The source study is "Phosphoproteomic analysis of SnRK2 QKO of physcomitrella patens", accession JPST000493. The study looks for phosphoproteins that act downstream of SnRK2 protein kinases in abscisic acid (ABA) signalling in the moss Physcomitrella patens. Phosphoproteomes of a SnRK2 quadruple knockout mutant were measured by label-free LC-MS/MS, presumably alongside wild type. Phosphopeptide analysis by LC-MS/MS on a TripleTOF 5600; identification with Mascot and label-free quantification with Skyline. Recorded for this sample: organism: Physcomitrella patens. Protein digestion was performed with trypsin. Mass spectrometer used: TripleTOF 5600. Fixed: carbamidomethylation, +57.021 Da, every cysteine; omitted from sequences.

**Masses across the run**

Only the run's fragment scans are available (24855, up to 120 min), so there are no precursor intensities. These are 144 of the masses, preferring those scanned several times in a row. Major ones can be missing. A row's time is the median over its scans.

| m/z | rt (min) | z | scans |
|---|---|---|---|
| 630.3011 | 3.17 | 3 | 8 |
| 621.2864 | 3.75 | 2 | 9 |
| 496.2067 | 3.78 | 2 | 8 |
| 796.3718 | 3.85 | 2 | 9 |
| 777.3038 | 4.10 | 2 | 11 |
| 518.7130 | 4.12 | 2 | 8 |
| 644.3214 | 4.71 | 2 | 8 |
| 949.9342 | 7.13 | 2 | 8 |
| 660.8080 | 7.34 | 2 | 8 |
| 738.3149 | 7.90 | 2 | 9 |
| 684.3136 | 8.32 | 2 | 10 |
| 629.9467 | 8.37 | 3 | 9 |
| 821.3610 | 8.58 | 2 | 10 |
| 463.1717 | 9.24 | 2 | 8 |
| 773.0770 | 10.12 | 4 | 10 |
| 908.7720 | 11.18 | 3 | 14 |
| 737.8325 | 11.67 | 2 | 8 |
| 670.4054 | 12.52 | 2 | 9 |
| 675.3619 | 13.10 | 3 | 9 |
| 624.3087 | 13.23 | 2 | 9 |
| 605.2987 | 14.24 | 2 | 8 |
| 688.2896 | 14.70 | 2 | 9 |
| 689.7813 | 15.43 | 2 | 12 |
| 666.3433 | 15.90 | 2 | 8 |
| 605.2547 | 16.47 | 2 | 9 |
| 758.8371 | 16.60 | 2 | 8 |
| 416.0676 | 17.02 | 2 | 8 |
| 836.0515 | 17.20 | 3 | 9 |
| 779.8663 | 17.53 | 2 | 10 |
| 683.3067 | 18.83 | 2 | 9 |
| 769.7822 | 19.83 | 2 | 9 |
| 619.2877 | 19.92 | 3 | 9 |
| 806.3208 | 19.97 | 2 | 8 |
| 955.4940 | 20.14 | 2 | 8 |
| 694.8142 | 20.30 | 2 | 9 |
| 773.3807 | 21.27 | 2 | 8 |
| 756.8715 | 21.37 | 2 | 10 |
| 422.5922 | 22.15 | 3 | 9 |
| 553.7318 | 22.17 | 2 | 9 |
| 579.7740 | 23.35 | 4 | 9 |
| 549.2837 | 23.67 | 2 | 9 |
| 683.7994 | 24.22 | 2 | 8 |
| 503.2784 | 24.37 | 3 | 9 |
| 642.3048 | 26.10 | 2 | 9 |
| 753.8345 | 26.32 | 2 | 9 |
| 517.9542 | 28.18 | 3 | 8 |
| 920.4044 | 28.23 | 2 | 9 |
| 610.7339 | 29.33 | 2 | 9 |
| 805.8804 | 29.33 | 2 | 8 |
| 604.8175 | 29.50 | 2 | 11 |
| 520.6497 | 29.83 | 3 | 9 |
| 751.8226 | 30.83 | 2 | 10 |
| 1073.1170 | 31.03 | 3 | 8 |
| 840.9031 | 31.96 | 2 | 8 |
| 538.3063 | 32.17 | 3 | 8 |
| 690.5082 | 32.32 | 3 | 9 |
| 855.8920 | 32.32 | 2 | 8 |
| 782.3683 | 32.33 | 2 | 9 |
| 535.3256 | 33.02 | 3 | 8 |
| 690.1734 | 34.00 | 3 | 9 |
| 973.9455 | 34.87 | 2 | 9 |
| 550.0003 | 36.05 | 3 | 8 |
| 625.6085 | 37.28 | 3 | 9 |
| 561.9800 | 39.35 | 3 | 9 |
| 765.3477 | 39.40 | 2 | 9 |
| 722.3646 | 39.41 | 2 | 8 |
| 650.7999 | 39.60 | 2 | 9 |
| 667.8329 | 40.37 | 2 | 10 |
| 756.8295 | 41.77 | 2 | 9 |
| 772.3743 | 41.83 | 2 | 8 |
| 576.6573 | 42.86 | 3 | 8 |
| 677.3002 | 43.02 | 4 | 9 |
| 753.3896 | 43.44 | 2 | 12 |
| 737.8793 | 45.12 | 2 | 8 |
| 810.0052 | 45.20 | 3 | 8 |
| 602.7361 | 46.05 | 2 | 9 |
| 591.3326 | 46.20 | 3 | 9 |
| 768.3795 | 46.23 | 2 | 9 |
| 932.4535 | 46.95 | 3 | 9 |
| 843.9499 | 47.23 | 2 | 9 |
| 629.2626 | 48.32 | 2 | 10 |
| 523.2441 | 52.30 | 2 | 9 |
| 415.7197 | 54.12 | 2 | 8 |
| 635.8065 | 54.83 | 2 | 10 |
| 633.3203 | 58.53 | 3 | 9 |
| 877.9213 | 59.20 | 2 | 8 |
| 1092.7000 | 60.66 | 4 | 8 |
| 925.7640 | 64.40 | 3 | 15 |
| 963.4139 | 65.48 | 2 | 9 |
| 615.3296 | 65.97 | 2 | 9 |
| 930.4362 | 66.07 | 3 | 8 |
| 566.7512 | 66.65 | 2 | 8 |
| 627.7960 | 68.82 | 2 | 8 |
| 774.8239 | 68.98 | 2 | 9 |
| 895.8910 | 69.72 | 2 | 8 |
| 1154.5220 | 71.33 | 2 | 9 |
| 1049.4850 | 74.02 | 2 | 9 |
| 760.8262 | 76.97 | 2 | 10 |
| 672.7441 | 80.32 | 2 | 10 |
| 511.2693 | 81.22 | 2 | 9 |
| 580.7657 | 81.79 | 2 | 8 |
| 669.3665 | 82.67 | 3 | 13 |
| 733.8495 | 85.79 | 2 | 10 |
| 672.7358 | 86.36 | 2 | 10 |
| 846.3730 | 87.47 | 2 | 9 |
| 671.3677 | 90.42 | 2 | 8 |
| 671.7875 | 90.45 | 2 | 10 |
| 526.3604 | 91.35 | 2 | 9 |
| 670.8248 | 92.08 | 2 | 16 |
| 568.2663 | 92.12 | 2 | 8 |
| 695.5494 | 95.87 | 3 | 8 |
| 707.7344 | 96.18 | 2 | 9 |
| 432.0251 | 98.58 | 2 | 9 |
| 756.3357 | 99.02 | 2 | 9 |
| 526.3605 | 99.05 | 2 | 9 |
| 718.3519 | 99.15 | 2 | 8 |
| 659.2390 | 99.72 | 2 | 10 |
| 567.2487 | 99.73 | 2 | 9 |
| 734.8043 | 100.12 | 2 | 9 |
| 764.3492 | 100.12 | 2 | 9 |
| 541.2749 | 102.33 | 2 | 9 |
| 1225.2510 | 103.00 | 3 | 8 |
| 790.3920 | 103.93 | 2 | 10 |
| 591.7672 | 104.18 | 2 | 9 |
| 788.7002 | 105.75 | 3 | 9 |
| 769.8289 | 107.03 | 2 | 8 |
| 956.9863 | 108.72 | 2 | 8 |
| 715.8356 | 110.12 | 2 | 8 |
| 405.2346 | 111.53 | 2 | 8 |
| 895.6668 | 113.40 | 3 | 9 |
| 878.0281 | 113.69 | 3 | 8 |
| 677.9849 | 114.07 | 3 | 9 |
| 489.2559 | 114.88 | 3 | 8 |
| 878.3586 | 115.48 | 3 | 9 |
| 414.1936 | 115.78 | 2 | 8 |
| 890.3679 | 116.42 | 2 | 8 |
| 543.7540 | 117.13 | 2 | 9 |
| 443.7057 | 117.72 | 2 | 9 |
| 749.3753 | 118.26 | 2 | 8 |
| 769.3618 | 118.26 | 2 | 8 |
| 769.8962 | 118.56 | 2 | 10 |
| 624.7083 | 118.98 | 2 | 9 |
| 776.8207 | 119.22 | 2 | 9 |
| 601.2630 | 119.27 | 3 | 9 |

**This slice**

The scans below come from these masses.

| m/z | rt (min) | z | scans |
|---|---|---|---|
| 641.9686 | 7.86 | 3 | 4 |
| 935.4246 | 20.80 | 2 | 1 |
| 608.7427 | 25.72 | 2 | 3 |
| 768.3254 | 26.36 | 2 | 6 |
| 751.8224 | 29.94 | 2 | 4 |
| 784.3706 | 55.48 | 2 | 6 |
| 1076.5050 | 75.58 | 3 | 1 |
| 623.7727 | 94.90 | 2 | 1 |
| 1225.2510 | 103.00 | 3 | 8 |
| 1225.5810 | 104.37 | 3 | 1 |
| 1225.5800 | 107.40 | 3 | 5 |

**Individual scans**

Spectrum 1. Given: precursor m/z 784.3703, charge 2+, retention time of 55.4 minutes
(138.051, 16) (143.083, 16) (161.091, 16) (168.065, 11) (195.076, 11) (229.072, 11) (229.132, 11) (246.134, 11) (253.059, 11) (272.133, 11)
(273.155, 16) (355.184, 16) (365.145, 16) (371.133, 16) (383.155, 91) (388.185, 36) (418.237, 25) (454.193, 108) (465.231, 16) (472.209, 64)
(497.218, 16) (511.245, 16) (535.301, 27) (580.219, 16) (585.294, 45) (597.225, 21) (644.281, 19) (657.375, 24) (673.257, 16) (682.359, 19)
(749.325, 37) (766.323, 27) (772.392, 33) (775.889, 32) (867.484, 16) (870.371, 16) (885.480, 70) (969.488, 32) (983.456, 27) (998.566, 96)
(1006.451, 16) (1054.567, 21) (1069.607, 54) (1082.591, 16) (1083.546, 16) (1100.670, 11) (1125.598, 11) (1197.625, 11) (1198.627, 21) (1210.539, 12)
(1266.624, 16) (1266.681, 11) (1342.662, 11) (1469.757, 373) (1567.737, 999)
Fragment assignments:
b2-H2O	195.076
y3-H3PO4	273.155
y3	371.133
b4-H2O	383.155
y4-H3PO4	388.185
b5-H2O	454.193
b5	472.209
y10-H3PO4^2	535.301
b6	585.294
y6-H3PO4	657.375
y7-H3PO4	772.392
y7	870.371
y8-H3PO4	885.480
b9	969.488
y8	983.456
y9-H3PO4	998.566
y10-H3PO4	1069.607
b10	1082.591
b11	1197.625
b12-H3PO4	1266.624
parent	1567.737
Possible identities:
1. (pyro)-QTSTALLDRIDS(ph)GK 99%

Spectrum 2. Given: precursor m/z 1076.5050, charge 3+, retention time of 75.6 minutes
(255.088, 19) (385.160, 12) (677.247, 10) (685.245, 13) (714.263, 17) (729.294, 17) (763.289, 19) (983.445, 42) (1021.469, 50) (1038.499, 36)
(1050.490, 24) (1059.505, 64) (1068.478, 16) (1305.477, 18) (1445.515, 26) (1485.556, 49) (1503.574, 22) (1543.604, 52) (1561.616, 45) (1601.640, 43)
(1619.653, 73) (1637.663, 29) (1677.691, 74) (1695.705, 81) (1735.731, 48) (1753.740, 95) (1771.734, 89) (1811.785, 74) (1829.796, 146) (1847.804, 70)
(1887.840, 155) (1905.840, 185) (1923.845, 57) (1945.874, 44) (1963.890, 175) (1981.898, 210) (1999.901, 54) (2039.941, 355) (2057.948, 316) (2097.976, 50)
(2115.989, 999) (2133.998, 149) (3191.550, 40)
Fragment assignments: no ion series assigned
Possible identities: no peptide assigned

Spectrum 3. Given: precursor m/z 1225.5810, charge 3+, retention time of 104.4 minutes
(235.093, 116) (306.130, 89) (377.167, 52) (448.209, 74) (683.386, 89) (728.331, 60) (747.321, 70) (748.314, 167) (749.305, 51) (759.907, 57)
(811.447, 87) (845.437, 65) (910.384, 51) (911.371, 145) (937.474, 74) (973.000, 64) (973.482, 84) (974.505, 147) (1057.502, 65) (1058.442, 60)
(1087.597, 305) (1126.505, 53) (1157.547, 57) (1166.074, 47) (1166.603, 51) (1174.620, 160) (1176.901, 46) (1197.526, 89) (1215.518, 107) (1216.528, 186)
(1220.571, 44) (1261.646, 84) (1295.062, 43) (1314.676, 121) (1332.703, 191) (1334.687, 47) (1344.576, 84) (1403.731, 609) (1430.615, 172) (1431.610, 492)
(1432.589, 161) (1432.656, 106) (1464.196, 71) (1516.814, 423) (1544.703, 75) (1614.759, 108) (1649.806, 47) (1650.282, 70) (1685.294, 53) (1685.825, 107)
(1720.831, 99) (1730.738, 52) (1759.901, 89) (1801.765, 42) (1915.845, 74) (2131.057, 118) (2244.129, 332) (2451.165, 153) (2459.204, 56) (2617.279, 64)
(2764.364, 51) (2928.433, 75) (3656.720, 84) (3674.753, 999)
Fragment assignments:
y2	235.093
y3	306.130
y4	377.167
y5	448.209
b6	683.386
y9	748.314
b7	811.447
y10	911.371
b18^2	937.474
b19^2	973.000
b8	974.505
b21-NH3^2	1057.502
y11	1058.442
b9	1087.597
b23-NH3^2	1157.547
b23^2	1166.074
b10	1174.620
y13	1216.528
b11	1261.646
b12-H2O	1314.676
b12	1332.703
y14	1344.576
b13	1403.731
y15	1431.610
b28^2	1464.196
b14	1516.814
y16	1544.703
b33^2	1649.806
b34^2	1685.294
b35^2	1720.831
y18	1730.738
b17	1759.901
y19	1801.765
y20	1915.845
b21	2131.057
b22	2244.129
b24	2459.204
b26	2617.279
b27	2764.364
Possible identities:
1. RVQLADQYLSSAALGDANADAISQGTFYGGGQ(deam)AAASE 90%

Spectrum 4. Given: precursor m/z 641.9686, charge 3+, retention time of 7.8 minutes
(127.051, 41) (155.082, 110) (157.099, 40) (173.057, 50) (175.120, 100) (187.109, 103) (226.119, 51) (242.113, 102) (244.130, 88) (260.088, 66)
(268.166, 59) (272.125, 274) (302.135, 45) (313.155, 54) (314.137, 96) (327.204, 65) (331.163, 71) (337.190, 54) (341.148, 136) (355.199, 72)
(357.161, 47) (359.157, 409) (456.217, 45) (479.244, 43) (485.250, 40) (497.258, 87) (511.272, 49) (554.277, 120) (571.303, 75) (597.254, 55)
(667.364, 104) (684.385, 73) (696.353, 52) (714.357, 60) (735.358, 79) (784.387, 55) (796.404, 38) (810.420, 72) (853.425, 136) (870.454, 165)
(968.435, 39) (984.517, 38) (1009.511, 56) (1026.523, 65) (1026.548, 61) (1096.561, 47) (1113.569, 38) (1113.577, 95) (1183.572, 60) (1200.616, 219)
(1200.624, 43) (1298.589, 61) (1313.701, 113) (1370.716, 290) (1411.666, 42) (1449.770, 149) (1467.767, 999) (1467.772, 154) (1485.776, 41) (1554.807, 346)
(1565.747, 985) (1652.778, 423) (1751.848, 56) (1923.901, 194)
Fragment assignments:
internal-PG	155.082
internal-GV	157.099
b2	173.057
y1	175.120
internal-VS	187.109
internal-SPG	242.113
a3	244.130
internal-PGL	268.166
b3	272.125
internal-DVS	302.135
a4	331.163
b4-H2O	341.148
internal-SPGL	355.199
b4	359.157
y5-H3PO4	571.303
y6-H3PO4	684.385
y8-H3PO4	870.454
y8	968.435
y10-H3PO4	1026.548
y11-H3PO4	1113.577
y12-H3PO4	1200.616
y12	1298.589
y13-H3PO4	1313.701
y14-H3PO4	1370.716
y13	1411.666
y15-H3PO4	1467.767
y16-H3PO4	1554.807
y15	1565.747
y16	1652.778
y17	1751.848
parent	1923.901
Possible identities:
1. GDVSPGLSSGVGELGS(ph)NRR 99%

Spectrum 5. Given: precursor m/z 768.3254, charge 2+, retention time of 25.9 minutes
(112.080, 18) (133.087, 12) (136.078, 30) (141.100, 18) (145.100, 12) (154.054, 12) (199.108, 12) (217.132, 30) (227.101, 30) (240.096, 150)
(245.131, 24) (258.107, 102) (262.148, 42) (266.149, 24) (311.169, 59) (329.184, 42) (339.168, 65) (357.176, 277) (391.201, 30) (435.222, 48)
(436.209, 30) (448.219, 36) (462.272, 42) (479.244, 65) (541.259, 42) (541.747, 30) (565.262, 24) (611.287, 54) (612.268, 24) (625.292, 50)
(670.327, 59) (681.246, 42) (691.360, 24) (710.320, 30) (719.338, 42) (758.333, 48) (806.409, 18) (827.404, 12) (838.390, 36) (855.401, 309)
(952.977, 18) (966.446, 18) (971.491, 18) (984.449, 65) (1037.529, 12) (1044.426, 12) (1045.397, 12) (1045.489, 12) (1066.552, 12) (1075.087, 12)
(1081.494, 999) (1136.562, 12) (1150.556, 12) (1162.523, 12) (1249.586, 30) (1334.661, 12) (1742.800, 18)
Fragment assignments:
immonium Y	136.078
internal-PF	245.131
b3-H3PO4	258.107
y2	262.148
b4-H3PO4	357.176
y3	391.201
y4	448.219
y9^2	541.259
y5	611.287
y11-H3PO4^2	625.292
b6	681.246
parent-H3PO4^2	719.338
y6	758.333
b8-H3PO4	827.404
y7	855.401
y8-H2O	966.446
y8	984.449
y9	1081.494
y11-H3PO4	1249.586
Possible identities:
1. STS(ph)VPEPFYGESR 80%
2. S(ph)TSVPEPFYGESR 10%
3. ST(ph)SVPEPFYGESR 10%

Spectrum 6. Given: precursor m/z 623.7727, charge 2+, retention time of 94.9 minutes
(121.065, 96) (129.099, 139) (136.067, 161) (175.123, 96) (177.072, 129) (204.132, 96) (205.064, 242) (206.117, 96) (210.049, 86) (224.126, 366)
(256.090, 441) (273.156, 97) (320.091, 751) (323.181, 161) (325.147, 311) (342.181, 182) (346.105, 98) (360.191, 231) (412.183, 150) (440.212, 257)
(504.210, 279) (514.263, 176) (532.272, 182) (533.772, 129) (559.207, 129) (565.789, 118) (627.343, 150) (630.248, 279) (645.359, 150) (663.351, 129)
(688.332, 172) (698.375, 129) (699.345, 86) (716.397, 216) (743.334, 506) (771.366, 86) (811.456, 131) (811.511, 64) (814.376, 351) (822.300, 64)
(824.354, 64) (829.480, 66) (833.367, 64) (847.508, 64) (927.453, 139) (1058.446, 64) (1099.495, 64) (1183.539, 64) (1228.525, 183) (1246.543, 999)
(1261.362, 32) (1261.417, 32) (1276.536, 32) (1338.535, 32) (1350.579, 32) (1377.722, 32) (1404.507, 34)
Fragment assignments:
a2	177.072
y2	204.132
b2	205.064
b3-CH4SO	256.090
y3-H3PO4	273.156
b3	320.091
y7-H3PO4^2	323.181
y4-H3PO4	360.191
b5-CH4SO	440.212
b5	504.210
y6-H3PO4	532.272
y5	559.207
y6	630.248
y7-H3PO4	645.359
b7	688.332
y8-H3PO4	716.397
y7	743.334
b8-H2O	771.366
y8	814.376
y9-H3PO4	829.480
y9	927.453
y11	1099.495
parent	1246.543
Possible identities:
1. M(ox)GDLALATSS(ph)GK 90%
2. M(ox)GDLALATS(ph)SGK 10%

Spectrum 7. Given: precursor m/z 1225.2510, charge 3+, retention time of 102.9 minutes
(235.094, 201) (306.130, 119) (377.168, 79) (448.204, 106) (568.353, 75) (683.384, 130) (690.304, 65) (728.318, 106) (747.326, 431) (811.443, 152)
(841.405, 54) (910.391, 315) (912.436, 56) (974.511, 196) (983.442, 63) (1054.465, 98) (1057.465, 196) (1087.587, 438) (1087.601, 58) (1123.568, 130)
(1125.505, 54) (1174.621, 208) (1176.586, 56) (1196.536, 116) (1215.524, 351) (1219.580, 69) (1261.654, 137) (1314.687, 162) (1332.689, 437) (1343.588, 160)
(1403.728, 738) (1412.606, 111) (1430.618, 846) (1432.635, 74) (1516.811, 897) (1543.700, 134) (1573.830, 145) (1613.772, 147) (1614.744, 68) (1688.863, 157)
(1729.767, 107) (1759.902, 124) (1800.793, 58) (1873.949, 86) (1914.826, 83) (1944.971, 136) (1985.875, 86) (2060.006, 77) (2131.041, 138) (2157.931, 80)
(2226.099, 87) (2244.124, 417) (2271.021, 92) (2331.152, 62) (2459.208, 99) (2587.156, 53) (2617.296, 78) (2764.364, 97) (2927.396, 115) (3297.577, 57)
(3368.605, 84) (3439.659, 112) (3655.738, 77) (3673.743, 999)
Relative to scan 3, this peptide measures about 0.99 Da lighter. Shared peaks include that scan's b22, b24, b26, b27, y2, y3, y4 and y5. Moved by the same mass: that scan's y9 to 747.326, y10 to 910.391, y11 to 1057.465, y13 to 1215.524, y14 to 1343.588.
Fragment assignments:
y2	235.094
y3	306.130
y4	377.168
y5	448.204
b5	568.353
b6	683.384
y8	690.304
y9	747.326
b7	811.443
y10	910.391
b8	974.511
y11	1057.465
b9	1087.587
b10	1174.621
y13	1215.524
parent-NH3^3	1219.580
b11	1261.654
b12-H2O	1314.687
b12	1332.689
y14	1343.588
b13	1403.728
y15-H2O	1412.606
y15	1430.618
b14	1516.811
y16	1543.700
b15	1573.830
b32^2	1613.772
y17	1614.744
b16	1688.863
y18	1729.767
b17	1759.902
y19	1800.793
b18	1873.949
y20	1914.826
b19	1944.971
y21	1985.875
b20	2060.006
b21	2131.041
y23	2157.931
b22-H2O	2226.099
b22	2244.124
y24	2271.021
b23	2331.152
b24	2459.208
y28	2587.156
b26	2617.296
b27	2764.364
b28	2927.396
b33	3297.577
b34	3368.605
b35	3439.659
parent	3673.743
Possible identities:
1. RVQLADQYLSSAALGDANADAISQGTFYGGGQAAASE 99%

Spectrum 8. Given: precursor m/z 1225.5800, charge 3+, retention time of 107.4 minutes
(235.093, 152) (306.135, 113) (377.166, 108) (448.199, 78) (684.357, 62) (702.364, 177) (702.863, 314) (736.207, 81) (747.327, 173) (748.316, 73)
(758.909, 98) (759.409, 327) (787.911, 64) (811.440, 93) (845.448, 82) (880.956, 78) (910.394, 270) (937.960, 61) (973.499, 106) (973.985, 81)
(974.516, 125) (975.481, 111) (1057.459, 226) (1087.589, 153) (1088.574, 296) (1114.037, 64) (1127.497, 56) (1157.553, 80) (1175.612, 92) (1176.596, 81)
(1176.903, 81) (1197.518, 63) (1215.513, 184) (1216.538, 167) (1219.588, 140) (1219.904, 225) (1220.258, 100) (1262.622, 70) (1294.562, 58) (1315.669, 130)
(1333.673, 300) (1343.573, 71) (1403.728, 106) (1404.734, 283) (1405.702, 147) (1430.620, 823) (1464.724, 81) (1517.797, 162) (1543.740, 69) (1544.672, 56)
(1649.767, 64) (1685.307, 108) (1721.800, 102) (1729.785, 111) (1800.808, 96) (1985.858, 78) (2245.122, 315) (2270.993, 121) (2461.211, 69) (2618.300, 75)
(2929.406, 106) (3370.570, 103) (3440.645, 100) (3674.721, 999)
Same precursor as scan 3, but 3 min later. A modification may sit on another residue here, which would move the fragments between the two sites. The peaks in common include that scan's b34^2, y2, y3, y4 and y5.
Fragment assignments:
y2	235.093
y3	306.135
y4	377.166
y5	448.199
b6	684.357
b13^2	702.863
y9	747.327
b14^2	759.409
b15^2	787.911
b17^2	880.956
y10	910.394
b18^2	937.960
b19^2	973.499
b8	975.481
y11	1057.459
b9	1088.574
b22-H2O^2	1114.037
b23-H2O^2	1157.553
b10	1175.612
y13-H2O	1197.518
y13	1215.513
parent-H2O^3	1219.588
parent-NH3^3	1219.904
b11	1262.622
b12-H2O	1315.669
b12	1333.673
y14	1343.573
b13	1404.734
y15	1430.620
b28^2	1464.724
b14	1517.797
b33^2	1649.767
b34^2	1685.307
y18	1729.785
y19	1800.808
y21	1985.858
b22	2245.122
y24	2270.993
b26	2618.300
b35	3440.645
parent	3674.721
Possible identities:
1. RVQ(deam)LADQYLSSAALGDANADAISQGTFYGGGQAAASE 60%
2. RVQLADQ(deam)YLSSAALGDANADAISQGTFYGGGQAAASE 10%
3. something unlisted 30%

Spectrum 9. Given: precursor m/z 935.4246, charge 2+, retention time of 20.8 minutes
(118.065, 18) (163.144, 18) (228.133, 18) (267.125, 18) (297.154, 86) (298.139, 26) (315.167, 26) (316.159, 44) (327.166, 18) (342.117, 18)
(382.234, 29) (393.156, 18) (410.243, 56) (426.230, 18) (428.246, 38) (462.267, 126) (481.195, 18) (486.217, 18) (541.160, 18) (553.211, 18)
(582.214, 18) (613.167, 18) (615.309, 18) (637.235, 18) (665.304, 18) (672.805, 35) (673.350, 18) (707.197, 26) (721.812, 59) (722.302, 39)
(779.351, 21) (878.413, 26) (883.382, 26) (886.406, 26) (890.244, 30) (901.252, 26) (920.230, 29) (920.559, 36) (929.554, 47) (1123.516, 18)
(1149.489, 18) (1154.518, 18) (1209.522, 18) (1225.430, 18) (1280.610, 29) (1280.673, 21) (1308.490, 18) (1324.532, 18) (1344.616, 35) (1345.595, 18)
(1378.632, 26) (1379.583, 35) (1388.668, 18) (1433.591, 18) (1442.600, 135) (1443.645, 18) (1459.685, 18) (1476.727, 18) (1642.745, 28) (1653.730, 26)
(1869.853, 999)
Fragment assignments:
b2	228.133
b3-H2O	297.154
b3-NH3	298.139
b3	315.167
y3-H2O	393.156
b4-H2O	410.243
b4	428.246
y12-H3PO4^2	672.805
y12^2	721.812
y12-H3PO4	1344.616
b12	1388.668
y12	1442.600
b13	1459.685
y14	1642.745
parent	1869.853
Possible identities:
1. VQSLPQLM(ox)EQAM(ox)AS(ph)PK 50%
2. something unlisted 50%

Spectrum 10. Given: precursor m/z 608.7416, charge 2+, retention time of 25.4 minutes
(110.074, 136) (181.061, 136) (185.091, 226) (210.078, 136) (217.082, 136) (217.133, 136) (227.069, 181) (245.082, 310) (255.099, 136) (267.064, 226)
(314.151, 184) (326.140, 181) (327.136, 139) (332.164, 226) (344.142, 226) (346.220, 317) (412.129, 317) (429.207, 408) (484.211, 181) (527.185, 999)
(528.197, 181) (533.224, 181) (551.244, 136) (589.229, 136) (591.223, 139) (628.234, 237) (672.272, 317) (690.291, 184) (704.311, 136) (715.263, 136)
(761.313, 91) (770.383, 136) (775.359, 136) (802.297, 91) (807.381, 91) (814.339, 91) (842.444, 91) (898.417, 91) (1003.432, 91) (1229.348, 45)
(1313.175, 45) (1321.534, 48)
Fragment assignments:
y2-H3PO4	185.091
a2	217.082
b3	344.142
y3-H2O	412.129
y4-H3PO4	429.207
y4	527.185
y5	628.234
b7-H2O	672.272
b7	690.291
y7-H3PO4	704.311
y6	715.263
y8-H3PO4	775.359
y7	802.297
b10-H3PO4	1003.432
Possible identities:
1. EDVASSTPFS(ph)P 99%

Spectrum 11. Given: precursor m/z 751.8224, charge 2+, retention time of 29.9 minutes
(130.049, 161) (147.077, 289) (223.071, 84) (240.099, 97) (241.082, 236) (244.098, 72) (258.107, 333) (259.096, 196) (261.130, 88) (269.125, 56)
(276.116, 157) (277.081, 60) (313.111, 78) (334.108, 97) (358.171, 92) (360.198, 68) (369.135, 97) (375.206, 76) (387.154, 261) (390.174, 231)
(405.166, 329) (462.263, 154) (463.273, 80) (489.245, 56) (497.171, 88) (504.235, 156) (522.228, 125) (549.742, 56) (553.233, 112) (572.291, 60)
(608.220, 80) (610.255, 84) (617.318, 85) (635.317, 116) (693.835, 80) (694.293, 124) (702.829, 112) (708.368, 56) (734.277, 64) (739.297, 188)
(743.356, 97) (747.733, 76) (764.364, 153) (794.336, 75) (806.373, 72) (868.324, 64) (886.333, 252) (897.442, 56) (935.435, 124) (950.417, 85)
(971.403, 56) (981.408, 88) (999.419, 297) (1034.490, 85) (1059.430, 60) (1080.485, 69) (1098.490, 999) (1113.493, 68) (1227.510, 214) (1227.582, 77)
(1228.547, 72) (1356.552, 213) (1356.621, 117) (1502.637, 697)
Fragment assignments:
y4	375.206
b5	504.235
b9-H2O	868.324
b9	886.333
b10-H2O	981.408
b10	999.419
b14	1356.552
Possible identities:
1. ELSSSGTS(ph)GIEGNGK 25%
2. ELSSSGT(ph)SGIEGNGK 25%
3. ELSS(ph)SGTSGIEGNGK 20%
4. ELS(ph)SSGTSGIEGNGK 10%
5. something unlisted 20%

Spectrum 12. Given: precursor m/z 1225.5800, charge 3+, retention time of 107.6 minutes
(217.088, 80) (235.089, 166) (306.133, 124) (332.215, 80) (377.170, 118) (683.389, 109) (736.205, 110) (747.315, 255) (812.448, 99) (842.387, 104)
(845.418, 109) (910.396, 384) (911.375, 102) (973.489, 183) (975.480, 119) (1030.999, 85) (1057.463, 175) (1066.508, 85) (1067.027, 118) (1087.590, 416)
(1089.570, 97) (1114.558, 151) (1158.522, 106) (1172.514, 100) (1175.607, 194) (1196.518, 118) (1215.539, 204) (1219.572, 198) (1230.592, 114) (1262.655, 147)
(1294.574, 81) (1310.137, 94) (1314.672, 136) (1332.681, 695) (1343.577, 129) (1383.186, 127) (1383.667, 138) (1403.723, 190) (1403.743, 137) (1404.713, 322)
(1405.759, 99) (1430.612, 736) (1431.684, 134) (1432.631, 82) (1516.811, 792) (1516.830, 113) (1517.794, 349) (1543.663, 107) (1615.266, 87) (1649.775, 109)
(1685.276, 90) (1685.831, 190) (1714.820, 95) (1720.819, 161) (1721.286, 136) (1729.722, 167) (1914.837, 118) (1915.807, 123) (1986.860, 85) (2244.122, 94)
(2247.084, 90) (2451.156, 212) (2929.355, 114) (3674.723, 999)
Fragment assignments:
y2	235.089
y3	306.133
y4	377.170
b6	683.389
y9	747.315
b16^2	845.418
y10	910.396
b19^2	973.489
b8	975.480
b20^2	1030.999
y11	1057.463
b21^2	1066.508
b22-NH3^2	1114.558
y12	1158.522
b10	1175.607
y13	1215.539
parent-H2O^3	1219.572
b24^2	1230.592
b11	1262.655
y14	1343.577
b27^2	1383.186
b13	1404.713
y15	1430.612
b14	1517.794
b33^2	1649.775
b34^2	1685.276
b35^2	1720.819
y20	1914.837
parent	3674.723
Possible identities:
1. RVQLADQ(deam)YLSSAALGDANADAISQGTFYGGGQAAASE 50%
2. RVQLADQYLSSAALGDAN(deam)ADAISQGTFYGGGQAAASE 20%
3. RVQ(deam)LADQYLSSAALGDANADAISQGTFYGGGQAAASE 5%
4. something unlisted 25%

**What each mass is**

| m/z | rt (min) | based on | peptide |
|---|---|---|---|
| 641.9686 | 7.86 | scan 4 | GDVSPGLSSGVGELGS(ph)NRR |
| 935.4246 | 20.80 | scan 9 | VQSLPQLM(ox)EQAM(ox)AS(ph)PK (only a guess) |
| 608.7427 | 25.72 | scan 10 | EDVASSTPFS(ph)P |
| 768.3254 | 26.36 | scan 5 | STS(ph)VPEPFYGESR (site uncertain) |
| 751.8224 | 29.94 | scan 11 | ELSSSGTS(ph)GIEGNGK (only a guess) |
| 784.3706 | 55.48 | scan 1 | (pyro)-QTSTALLDRIDS(ph)GK |
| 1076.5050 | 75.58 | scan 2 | unknown |
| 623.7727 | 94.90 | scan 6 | M(ox)GDLALATSS(ph)GK (site uncertain) |
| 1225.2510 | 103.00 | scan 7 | RVQLADQYLSSAALGDANADAISQGTFYGGGQAAASE |
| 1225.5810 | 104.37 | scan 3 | RVQLADQYLSSAALGDANADAISQGTFYGGGQ(deam)AAASE |
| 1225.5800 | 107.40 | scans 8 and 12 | RVQ(deam)LADQYLSSAALGDANADAISQGTFYGGGQAAASE (uncertain) |